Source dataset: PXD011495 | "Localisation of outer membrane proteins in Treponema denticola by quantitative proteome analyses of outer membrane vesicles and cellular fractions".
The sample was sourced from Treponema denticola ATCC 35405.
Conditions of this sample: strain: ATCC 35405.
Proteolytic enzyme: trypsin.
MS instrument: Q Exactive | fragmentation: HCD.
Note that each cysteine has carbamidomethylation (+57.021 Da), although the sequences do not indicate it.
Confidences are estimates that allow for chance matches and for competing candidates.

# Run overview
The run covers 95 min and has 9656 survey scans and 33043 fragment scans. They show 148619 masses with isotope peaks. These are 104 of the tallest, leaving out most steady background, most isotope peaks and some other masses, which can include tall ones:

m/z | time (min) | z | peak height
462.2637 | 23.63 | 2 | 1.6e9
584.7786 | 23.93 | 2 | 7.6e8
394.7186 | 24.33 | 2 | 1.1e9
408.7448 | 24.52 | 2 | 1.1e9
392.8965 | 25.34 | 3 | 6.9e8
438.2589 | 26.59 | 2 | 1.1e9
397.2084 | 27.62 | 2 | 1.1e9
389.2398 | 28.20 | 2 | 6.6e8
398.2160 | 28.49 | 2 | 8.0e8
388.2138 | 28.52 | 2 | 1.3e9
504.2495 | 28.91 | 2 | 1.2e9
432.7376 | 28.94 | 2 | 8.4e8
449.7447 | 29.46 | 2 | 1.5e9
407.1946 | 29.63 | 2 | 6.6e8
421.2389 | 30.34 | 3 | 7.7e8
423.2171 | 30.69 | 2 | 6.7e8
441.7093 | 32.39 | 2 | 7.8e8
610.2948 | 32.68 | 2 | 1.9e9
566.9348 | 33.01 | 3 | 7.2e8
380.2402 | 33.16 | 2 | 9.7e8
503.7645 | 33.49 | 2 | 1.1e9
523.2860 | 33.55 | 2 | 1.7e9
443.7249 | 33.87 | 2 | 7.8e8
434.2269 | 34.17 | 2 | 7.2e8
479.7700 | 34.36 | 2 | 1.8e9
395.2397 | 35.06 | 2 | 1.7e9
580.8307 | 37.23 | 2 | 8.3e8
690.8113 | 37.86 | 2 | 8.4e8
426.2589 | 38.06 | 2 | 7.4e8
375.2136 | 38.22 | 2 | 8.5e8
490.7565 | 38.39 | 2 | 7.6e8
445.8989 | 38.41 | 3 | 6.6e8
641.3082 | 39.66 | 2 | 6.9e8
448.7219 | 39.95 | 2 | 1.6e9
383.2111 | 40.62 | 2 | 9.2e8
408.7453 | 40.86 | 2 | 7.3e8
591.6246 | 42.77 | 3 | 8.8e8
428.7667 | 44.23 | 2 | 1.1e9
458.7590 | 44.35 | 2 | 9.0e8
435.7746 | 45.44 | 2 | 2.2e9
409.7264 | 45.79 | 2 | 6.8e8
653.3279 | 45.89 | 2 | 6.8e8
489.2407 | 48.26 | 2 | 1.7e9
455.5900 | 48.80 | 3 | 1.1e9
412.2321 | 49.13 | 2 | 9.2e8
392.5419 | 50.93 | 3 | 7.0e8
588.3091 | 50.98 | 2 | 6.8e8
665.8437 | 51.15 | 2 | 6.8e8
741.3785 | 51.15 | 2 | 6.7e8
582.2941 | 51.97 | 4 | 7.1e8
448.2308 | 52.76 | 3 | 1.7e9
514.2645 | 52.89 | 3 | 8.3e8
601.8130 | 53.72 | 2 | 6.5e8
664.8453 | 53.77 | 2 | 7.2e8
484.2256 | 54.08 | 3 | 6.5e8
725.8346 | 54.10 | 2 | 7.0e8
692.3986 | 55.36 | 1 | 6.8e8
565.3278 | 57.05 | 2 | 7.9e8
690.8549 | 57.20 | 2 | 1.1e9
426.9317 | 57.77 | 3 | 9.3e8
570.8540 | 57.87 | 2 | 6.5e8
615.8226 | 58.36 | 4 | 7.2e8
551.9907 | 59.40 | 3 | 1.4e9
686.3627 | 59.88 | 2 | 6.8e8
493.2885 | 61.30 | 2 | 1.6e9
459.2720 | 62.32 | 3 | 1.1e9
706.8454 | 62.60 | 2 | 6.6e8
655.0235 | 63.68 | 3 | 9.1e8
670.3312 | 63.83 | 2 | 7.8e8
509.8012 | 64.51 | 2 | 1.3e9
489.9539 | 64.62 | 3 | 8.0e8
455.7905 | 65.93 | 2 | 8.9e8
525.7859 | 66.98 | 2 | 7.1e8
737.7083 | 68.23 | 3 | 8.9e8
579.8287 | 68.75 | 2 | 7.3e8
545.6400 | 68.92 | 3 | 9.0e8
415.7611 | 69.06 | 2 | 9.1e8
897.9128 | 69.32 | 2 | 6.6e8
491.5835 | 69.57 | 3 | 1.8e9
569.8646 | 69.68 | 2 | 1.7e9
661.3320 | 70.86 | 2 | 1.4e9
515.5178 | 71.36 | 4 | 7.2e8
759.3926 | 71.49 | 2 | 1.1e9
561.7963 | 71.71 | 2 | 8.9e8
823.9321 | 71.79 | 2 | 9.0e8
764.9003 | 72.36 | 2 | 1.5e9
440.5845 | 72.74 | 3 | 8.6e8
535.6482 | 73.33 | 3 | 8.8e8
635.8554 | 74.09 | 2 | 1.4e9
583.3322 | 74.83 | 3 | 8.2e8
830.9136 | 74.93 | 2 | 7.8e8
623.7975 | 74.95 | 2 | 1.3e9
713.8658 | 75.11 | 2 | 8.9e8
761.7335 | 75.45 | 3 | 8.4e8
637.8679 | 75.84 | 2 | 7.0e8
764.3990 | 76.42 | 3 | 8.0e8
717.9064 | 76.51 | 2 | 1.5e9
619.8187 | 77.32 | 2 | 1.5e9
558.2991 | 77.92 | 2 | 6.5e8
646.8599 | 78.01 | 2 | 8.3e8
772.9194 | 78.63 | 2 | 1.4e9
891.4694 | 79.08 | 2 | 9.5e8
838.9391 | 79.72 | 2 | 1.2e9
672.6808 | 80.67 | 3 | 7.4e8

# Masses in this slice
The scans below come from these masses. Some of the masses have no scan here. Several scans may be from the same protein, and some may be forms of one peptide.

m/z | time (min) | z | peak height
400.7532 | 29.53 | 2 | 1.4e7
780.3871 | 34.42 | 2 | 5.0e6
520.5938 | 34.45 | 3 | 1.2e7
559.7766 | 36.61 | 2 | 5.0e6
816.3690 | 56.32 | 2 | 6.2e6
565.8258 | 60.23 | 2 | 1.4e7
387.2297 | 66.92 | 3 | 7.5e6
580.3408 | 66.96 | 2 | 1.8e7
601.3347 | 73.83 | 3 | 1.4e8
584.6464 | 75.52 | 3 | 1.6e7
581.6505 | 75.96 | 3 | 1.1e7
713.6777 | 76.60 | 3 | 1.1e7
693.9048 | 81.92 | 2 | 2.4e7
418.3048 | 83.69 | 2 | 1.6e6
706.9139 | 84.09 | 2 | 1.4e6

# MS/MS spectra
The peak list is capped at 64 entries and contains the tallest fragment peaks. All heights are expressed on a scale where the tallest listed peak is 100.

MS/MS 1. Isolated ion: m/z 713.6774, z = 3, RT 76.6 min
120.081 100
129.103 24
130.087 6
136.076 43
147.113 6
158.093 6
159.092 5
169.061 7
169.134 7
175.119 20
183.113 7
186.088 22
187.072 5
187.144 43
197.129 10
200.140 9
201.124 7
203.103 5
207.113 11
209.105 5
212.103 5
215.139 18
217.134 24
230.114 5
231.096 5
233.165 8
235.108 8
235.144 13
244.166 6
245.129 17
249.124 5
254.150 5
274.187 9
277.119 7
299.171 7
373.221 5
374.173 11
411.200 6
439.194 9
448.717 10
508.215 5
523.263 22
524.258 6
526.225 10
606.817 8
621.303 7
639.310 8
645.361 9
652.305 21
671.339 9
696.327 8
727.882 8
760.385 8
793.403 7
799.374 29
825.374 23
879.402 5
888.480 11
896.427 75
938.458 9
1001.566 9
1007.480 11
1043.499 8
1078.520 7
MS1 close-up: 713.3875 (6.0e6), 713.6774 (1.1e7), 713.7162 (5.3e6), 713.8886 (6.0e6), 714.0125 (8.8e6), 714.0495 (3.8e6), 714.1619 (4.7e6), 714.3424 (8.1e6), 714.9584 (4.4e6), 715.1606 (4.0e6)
Peak annotations: 175.119 = y1, 523.263 = y4, 652.305 = y5, 799.374 = y6, 896.427 = y7, 448.717 = y7^2+, 1043.499 = y8, 231.096 = b2, 439.194 = b4, 526.225 = b5, 639.310 = b6, 696.327 = b7, 825.374 = b8, 938.458 = b9, 158.093 = y1-17, 879.402 = y7-17, 508.215 = b5-18, 621.303 = b6-18, 1007.480 = b10-18, 1078.520 = b11-18, 203.103 = a2, 411.200 = a4, 169.061 = internal GE-18, 183.113 = internal SL-18, 187.072 = internal GE, 201.124 = internal SL, 209.105 = internal AH, 217.134 = internal FP-28, 245.129 = internal FP, 249.124 = internal FE-28, 277.119 = internal FE, 374.173 = internal PFE, 120.081 = F immonium
First choice: TEAHSLGELSAFPFEFNSR
Match probability: 0.99

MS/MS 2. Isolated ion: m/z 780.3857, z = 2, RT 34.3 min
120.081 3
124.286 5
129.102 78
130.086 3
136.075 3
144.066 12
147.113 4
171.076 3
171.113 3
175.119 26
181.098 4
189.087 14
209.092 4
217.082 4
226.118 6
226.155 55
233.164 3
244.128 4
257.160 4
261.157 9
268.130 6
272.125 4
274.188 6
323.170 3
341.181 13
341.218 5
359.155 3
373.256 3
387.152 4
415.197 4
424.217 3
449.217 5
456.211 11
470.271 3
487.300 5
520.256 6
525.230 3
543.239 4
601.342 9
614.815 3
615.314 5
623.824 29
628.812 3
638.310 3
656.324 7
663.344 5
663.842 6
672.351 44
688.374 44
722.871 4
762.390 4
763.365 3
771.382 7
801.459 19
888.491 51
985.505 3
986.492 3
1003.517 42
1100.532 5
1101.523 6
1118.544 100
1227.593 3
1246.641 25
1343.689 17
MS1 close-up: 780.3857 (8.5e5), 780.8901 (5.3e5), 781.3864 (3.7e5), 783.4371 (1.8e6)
Peak annotations: 175.119 = y1, 274.188 = y2, 373.256 = y3, 487.300 = y4, 601.342 = y5, 688.374 = y6, 801.459 = y7, 888.491 = y8, 1003.517 = y9, 1118.544 = y10, 1246.641 = y11, 623.824 = y11^2+, 1343.689 = y12, 672.351 = y12^2+, 722.871 = y13^2+, 217.082 = b2, 257.160 = y2-17, 470.271 = y4-17, 985.505 = y9-18, 986.492 = y9-17, 1100.532 = y10-18, 1101.523 = y10-17, 614.815 = y11-18^2+, 615.314 = y11-17^2+, 663.344 = y12-18^2+, 663.842 = y12-17^2+, 424.217 = b4-18, 189.087 = a2, 771.382 = precursor-18^2+, 226.155 = internal PK, 244.128 = internal KD, 341.181 = internal PKD, 359.155 = internal KDD, 415.197 = internal SNNV, 456.211 = internal PKDD, 543.239 = internal PKDDS, 656.324 = internal PKDDSI
First choice: DTPKDDSISNNVVR
Match probability: 0.99

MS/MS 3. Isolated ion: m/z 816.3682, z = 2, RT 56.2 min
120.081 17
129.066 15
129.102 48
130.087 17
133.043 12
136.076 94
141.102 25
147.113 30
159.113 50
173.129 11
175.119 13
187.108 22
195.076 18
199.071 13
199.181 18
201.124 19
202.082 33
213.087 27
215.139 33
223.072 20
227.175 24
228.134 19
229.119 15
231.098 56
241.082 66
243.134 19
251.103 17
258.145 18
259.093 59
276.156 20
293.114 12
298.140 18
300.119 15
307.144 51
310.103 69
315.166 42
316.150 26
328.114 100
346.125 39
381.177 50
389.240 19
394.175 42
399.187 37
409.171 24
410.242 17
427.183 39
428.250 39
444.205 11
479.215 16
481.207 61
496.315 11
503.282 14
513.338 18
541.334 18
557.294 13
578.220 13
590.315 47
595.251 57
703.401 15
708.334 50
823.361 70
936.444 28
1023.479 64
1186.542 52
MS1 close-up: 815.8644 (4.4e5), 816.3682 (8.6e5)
Peak annotations: 147.113 = y1, 307.144 = y2, 394.175 = y3, 481.207 = y4, 595.251 = y5, 708.334 = y6, 823.361 = y7, 936.444 = y8, 1023.479 = y9, 1186.542 = y10, 259.093 = b2, 346.125 = b3, 129.102 = y1-18, 130.087 = y1-17, 578.220 = y5-17, 241.082 = b2-18, 328.114 = b3-18, 427.183 = b4-18, 231.098 = a2, 159.113 = internal SV-28, 173.129 = internal SI-28, 187.108 = internal SV, 201.124 = internal SI, 202.082 = internal NS, 228.134 = internal LN, 229.119 = internal ID, 251.103 = internal YS, 298.140 = internal ESV-18, 315.166 = internal LNS, 316.150 = internal ESV, 479.215 = internal ESVY, 133.043 = C(cam) immonium, 136.076 = Y immonium
First choice: EESVYSIDLNSSCK as its M+1 isotope
Match probability: 0.99

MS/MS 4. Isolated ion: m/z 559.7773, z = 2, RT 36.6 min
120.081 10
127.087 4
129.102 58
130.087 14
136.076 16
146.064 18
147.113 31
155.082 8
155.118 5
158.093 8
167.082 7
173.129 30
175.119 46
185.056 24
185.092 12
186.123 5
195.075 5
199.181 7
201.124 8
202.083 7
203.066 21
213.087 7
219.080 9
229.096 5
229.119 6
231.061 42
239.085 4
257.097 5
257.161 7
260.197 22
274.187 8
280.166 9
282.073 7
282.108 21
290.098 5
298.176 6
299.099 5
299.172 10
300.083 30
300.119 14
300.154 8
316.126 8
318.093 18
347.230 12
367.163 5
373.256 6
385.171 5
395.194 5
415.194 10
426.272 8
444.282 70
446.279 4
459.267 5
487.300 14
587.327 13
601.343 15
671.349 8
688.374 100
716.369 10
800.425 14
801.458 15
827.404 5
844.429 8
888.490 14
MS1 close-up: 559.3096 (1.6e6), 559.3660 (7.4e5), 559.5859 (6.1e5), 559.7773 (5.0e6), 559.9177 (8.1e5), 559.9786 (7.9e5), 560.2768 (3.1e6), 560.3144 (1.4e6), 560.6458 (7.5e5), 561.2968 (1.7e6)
Against scan 2, the neutral mass is about 441.22 Da lighter. The peaks in common include that scan's y1, y2, y3, y4, y5, y6, y7 and y8.
Peak annotations: 175.119 = y1, 274.187 = y2, 373.256 = y3, 487.300 = y4, 601.343 = y5, 688.374 = y6, 801.458 = y7, 888.490 = y8, 231.061 = b2, 318.093 = b3, 158.093 = y1-17, 257.161 = y2-17, 671.349 = y6-17, 300.083 = b3-18, 203.066 = a2, 290.098 = a3, 316.126 = internal SNN, 415.194 = internal SNNV
First choice: DDSISNNVVR
Match probability: 0.99

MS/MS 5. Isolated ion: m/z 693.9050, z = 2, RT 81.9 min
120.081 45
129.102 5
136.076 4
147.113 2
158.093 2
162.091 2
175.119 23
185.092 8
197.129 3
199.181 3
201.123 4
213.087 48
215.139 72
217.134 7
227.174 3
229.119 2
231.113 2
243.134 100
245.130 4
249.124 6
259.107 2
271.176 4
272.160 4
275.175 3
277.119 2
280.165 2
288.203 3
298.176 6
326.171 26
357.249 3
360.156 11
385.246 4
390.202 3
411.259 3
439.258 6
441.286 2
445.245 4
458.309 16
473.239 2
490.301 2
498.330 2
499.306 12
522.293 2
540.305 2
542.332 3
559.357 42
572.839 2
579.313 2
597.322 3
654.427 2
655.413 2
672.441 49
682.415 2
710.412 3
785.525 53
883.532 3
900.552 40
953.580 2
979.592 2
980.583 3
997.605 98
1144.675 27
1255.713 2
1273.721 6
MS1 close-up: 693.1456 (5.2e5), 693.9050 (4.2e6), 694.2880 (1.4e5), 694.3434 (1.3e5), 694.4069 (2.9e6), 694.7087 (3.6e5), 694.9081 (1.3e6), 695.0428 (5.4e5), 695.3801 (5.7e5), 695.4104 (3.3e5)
Peak annotations: 175.119 = y1, 288.203 = y2, 458.309 = y4, 559.357 = y5, 672.441 = y6, 785.525 = y7, 900.552 = y8, 997.605 = y9, 499.306 = y9^2+, 1144.675 = y10, 572.839 = y10^2+, 1273.721 = y11, 243.134 = b2, 390.202 = b3, 158.093 = y1-17, 271.176 = y2-17, 441.286 = y4-17, 542.332 = y5-17, 654.427 = y6-18, 655.413 = y6-17, 883.532 = y8-17, 979.592 = y9-18, 980.583 = y9-17, 490.301 = y9-18^2+, 1255.713 = y11-18, 215.139 = a2, 185.092 = internal PD-28, 199.181 = internal IL-28, 201.123 = internal DI-28, 213.087 = internal PD, 217.134 = internal FP-28, 227.174 = internal IL, 229.119 = internal DI, 245.130 = internal FP, 249.124 = internal EF-28, 259.107 = internal EF-18, 272.160 = internal LTG, 277.119 = internal EF, 326.171 = internal PDI, 360.156 = internal FPD, 385.246 = internal ILTG, 439.258 = internal PDIL, 473.239 = internal FPDI, 540.305 = internal PDILT, 597.322 = internal PDILTG, 120.081 = F immonium
First choice: IEFPDILTGLLR
Match probability: 0.99

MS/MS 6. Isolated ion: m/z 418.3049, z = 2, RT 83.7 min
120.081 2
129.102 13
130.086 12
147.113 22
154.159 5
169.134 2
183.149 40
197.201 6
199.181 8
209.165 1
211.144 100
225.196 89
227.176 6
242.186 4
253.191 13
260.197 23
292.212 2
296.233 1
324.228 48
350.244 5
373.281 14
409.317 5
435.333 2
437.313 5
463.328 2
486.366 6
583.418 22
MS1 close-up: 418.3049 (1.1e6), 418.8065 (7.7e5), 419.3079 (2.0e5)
Peak annotations: 147.113 = y1, 260.197 = y2, 373.281 = y3, 486.366 = y4, 583.418 = y5, 292.212 = y5^2+, 253.191 = b2, 350.244 = b3, 463.328 = b4, 129.102 = y1-18, 130.086 = y1-17, 242.186 = y2-18, 225.196 = a2, 435.333 = a4, 183.149 = internal LP-28, 199.181 = internal LI-28, 211.144 = internal LP, 227.176 = internal LI, 324.228 = internal LPL, 437.313 = internal LPLI
First choice: (+26)-LLPLILK
Match probability: 0.90

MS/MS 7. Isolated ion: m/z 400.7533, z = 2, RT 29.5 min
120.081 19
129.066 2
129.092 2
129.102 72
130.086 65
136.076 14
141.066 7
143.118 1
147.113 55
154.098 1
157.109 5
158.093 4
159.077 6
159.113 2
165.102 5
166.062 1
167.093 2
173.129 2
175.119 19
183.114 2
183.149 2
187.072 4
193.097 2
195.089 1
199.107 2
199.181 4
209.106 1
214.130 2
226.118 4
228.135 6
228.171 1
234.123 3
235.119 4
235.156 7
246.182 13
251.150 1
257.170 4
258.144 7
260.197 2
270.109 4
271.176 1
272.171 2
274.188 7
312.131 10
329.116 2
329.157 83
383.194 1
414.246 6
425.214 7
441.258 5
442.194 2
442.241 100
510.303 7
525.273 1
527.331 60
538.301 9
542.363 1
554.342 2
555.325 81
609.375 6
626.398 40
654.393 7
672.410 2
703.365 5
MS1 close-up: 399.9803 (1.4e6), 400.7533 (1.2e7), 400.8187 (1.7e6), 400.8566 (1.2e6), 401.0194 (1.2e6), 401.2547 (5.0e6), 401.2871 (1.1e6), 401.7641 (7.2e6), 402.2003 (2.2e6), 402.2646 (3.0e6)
Peak annotations: 147.113 = y1, 246.182 = y2, 214.130 = b2, 329.157 = b3, 442.241 = b4, 555.325 = b5, 654.393 = b6, 129.102 = y1-18, 130.086 = y1-17, 228.171 = y2-18, 312.131 = b3-17, 425.214 = b4-17, 538.301 = b5-17, 414.246 = a4, 527.331 = a5, 626.398 = a6
First choice: RGDLLVK
Match probability: 0.98

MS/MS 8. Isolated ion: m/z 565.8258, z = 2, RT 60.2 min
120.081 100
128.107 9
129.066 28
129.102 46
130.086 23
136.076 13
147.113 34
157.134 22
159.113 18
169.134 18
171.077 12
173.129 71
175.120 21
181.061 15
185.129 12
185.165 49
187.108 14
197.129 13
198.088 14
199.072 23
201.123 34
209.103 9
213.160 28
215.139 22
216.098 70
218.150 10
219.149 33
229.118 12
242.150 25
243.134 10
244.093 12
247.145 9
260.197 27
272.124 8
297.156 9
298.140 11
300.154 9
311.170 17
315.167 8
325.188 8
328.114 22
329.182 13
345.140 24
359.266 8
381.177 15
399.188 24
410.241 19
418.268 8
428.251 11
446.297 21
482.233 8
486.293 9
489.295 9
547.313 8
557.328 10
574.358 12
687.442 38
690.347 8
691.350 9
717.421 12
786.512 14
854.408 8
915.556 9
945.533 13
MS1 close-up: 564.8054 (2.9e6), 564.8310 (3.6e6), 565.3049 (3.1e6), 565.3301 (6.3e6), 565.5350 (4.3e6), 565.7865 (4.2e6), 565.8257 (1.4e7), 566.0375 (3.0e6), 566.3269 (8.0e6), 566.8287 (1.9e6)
Peak annotations: 147.113 = y1, 260.197 = y2, 359.266 = y3, 446.297 = y4, 574.358 = y5, 687.442 = y6, 786.512 = y7, 915.556 = y8, 216.098 = b2, 345.140 = b3, 129.102 = y1-18, 130.086 = y1-17, 557.328 = y5-17, 198.088 = b2-18, 199.072 = b2-17, 328.114 = b3-17, 297.156 = internal QSV-18, 311.170 = internal LQS-18, 315.167 = internal QSV, 329.182 = internal LQS, 428.251 = internal VLQS
First choice: TNEVLQSVLK
Match probability: 0.99

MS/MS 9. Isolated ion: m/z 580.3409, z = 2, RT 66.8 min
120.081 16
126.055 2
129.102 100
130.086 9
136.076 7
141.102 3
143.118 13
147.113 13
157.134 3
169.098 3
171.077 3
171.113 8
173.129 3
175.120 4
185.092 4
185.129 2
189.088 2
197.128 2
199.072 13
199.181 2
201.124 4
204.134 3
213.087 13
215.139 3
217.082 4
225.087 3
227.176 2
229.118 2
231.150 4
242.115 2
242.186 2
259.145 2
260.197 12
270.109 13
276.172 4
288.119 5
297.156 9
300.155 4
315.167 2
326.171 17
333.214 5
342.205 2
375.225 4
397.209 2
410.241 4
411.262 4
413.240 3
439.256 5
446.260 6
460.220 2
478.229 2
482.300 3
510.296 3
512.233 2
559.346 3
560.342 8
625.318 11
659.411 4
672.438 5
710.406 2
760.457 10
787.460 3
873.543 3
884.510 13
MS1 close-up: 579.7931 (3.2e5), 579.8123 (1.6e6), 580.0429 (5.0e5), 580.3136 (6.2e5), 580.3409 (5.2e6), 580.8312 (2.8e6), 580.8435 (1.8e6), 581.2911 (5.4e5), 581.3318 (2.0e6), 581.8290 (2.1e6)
Peak annotations: 147.113 = y1, 260.197 = y2, 375.225 = y3, 446.260 = y4, 559.346 = y5, 787.460 = y7, 884.510 = y8, 276.172 = b2, 129.102 = y1-18, 130.086 = y1-17, 242.186 = y2-18, 259.145 = b2-17, 300.155 = internal LAD, 326.171 = internal PDL, 342.205 = internal DLL, 413.240 = internal DLLA, 439.256 = internal PDLL, 510.296 = internal PDLLA, 625.318 = internal PDLLAD, 120.081 = F immonium
First choice: FKPDLLADLK
Match probability: 0.99

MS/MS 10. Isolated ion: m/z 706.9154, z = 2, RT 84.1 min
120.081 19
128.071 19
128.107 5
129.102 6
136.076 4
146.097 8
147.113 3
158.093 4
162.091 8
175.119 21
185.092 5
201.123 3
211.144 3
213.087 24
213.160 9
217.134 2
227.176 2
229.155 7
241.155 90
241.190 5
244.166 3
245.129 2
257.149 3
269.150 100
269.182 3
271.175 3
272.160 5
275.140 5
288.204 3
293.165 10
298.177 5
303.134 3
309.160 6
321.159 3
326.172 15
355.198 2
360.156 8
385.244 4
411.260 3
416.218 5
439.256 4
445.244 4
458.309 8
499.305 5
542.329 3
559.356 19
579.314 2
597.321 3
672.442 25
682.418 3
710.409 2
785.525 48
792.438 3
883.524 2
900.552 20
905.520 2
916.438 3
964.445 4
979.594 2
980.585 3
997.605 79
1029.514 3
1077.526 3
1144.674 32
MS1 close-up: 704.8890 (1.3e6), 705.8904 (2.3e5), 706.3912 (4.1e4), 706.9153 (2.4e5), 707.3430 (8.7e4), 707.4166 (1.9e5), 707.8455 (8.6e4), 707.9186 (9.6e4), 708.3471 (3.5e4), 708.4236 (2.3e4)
Compared with scan 5, the neutral mass is about 26.02 Da heavier. Recurring here: that scan's y4, y5, y6, y7, y8, y9, y9^2+ and y10. Moved by the same mass: scan 5's b2 to 269.150, b3 to 416.218.
Peak annotations: 175.119 = y1, 288.204 = y2, 458.309 = y4, 559.356 = y5, 672.442 = y6, 785.525 = y7, 900.552 = y8, 997.605 = y9, 499.305 = y9^2+, 1144.674 = y10, 269.150 = b2, 416.218 = b3, 158.093 = y1-17, 271.175 = y2-17, 542.329 = y5-17, 883.524 = y8-17, 979.594 = y9-18, 980.585 = y9-17, 241.155 = a2, 185.092 = internal PD-28, 213.087 = internal PD, 217.134 = internal FP-28, 227.176 = internal IL, 245.129 = internal FP, 272.160 = internal LTG, 326.172 = internal PDI, 360.156 = internal FPD, 385.244 = internal ILTG, 439.256 = internal PDIL, 597.321 = internal PDILTG, 120.081 = F immonium
First choice: (+26)-IEFPDILTGLLR
Match probability: 0.85

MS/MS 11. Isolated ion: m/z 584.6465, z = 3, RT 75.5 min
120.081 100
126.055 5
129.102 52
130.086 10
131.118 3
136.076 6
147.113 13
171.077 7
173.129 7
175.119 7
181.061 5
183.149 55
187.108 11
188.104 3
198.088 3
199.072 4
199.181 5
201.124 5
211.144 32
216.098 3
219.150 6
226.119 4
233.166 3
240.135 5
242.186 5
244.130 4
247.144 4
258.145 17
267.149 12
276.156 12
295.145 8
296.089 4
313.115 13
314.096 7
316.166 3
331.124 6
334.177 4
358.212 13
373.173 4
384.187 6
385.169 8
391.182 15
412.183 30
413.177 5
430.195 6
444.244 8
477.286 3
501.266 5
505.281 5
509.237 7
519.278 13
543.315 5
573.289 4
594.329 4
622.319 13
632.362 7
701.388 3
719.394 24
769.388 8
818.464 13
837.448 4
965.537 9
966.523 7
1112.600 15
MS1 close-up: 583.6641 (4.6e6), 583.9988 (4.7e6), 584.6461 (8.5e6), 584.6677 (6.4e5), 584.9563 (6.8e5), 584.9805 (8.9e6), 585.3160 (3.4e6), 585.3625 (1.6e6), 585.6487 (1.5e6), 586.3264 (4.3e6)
Peak annotations: 147.113 = y1, 276.156 = y2, 391.182 = y3, 519.278 = y4, 632.362 = y5, 719.394 = y6, 818.464 = y7, 965.537 = y8, 1112.600 = y9, 216.098 = b2, 331.124 = b3, 430.195 = b4, 129.102 = y1-18, 130.086 = y1-17, 258.145 = y2-18, 373.173 = y3-18, 501.266 = y4-18, 701.388 = y6-18, 198.088 = b2-18, 199.072 = b2-17, 313.115 = b3-18, 314.096 = b3-17, 412.183 = b4-18, 509.237 = b5-18, 622.319 = b6-18, 769.388 = b7-18, 188.104 = a2, 173.129 = internal SL-28, 183.149 = internal PI-28, 187.108 = internal VS, 201.124 = internal SL, 211.144 = internal PI, 219.150 = internal FV-28, 242.186 = internal LK, 244.130 = internal KD, 247.144 = internal FV, 267.149 = internal FF-28, 295.145 = internal FF, 316.166 = internal FVS-18, 334.177 = internal FVS, 358.212 = internal PIF, 444.244 = internal SLKD, 505.281 = internal PIFF, 120.081 = F immonium
First choice: QSDVPIFFVSLKDEK
Match probability: 0.99

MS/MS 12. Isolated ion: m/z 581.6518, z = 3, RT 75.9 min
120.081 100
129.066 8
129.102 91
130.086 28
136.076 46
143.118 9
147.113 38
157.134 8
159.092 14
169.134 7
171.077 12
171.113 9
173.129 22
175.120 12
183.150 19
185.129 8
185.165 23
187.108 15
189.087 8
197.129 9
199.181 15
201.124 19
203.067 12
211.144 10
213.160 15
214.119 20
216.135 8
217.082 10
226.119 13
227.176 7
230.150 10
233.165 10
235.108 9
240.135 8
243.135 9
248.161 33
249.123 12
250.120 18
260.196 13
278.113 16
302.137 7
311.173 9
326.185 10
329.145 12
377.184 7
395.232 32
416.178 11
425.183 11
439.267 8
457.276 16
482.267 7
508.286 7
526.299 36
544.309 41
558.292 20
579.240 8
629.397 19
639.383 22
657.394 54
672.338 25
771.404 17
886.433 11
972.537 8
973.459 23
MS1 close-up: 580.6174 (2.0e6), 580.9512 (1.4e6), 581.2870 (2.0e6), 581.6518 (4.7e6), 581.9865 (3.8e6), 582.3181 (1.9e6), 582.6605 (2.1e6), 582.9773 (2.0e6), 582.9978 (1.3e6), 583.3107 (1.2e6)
Peak annotations: 147.113 = y1, 248.161 = y2, 395.232 = y3, 558.292 = y4, 672.338 = y5, 771.404 = y6, 886.433 = y7, 973.459 = y8, 457.276 = b5, 544.309 = b6, 657.394 = b7, 972.537 = b10, 129.102 = y1-18, 130.086 = y1-17, 230.150 = y2-18, 226.119 = b3-17, 326.185 = b4-18, 439.267 = b5-18, 526.299 = b6-18, 639.383 = b7-18, 629.397 = a7, 173.129 = internal LS-28, 199.181 = internal IL-28, 201.124 = internal LS, 203.067 = internal SD, 214.119 = internal VN, 227.176 = internal IL, 249.123 = internal FT, 250.120 = internal NY-28, 278.113 = internal NY, 302.137 = internal SDV, 329.145 = internal DVN, 377.184 = internal VNY, 416.178 = internal SDVN, 425.183 = internal NYF, 120.081 = F immonium, 136.076 = Y immonium
First choice: KGGTLSILSDVNYFTK
Match probability: 0.99

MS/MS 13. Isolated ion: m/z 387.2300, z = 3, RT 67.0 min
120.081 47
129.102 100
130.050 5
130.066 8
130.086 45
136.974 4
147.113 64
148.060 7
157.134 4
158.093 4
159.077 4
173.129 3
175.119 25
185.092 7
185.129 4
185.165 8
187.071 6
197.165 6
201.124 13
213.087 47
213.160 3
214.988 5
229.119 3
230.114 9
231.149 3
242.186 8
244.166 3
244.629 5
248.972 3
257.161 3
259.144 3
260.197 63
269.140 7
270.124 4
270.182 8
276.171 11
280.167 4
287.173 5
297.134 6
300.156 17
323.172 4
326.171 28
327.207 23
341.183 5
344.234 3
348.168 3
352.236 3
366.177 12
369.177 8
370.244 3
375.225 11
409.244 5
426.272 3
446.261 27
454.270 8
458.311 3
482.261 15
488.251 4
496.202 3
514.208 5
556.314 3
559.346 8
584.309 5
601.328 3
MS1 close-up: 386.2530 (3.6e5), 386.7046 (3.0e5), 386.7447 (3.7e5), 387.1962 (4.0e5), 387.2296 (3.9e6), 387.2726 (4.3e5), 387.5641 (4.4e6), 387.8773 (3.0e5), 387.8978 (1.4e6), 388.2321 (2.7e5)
Same neutral mass as scan 9, at another charge and at about the same time. The peaks in common include that scan's b2, y1, y2, y3, y4 and y5.
Peak annotations: 147.113 = y1, 260.197 = y2, 375.225 = y3, 446.261 = y4, 559.346 = y5, 276.171 = b2, 488.251 = b4, 244.629 = b4^2+, 129.102 = y1-18, 130.086 = y1-17, 242.186 = y2-18, 259.144 = b2-17, 584.309 = b5-17, 300.156 = internal LAD, 326.171 = internal PDL, 341.183 = internal KPD, 454.270 = internal KPDL, 120.081 = F immonium
First choice: FKPDLLADLK
Match probability: 0.99

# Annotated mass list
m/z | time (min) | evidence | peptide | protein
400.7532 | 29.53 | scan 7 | RGDLLVK | Uncharacterized protein (Q73LC4)
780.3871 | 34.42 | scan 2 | DTPKDDSISNNVVR | Uncharacterized protein (Q73LC4)
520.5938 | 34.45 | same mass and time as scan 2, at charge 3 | DTPKDDSISNNVVR | Uncharacterized protein (Q73LC4)
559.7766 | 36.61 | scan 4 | DDSISNNVVR | Uncharacterized protein (Q73LC4)
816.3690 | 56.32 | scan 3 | EESVYSIDLNSSCK as its M+1 isotope | Uncharacterized protein (Q73LC4)
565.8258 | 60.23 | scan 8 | TNEVLQSVLK | Uncharacterized protein (Q73LC4)
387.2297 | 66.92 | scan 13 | FKPDLLADLK | Uncharacterized protein (Q73LC4)
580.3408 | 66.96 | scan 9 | FKPDLLADLK | Uncharacterized protein (Q73LC4)
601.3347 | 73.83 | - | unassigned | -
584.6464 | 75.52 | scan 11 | QSDVPIFFVSLKDEK | Uncharacterized protein (Q73LC4)
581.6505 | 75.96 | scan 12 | KGGTLSILSDVNYFTK | Uncharacterized protein (Q73LC4)
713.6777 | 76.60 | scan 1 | TEAHSLGELSAFPFEFNSR | Uncharacterized protein (Q73LC4)
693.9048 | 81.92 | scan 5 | IEFPDILTGLLR | Uncharacterized protein (Q73LC4)
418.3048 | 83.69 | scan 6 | (+26)-LLPLILK | Uncharacterized protein (Q73LC4)
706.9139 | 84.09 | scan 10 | (+26)-IEFPDILTGLLR | Uncharacterized protein (Q73LC4)

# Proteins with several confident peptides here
- Scans 1, 2, 3, 4, 5, 6, 7, 8, 9, 10, 11, 12 and 13: 11 peptides of Uncharacterized protein (TDE_1941, Q73LC4). These scans cover residues 177-193, 258-287, 406-420, 451-462, 498-504, 537-546, 572-590 and 794-807 of its 926 residues.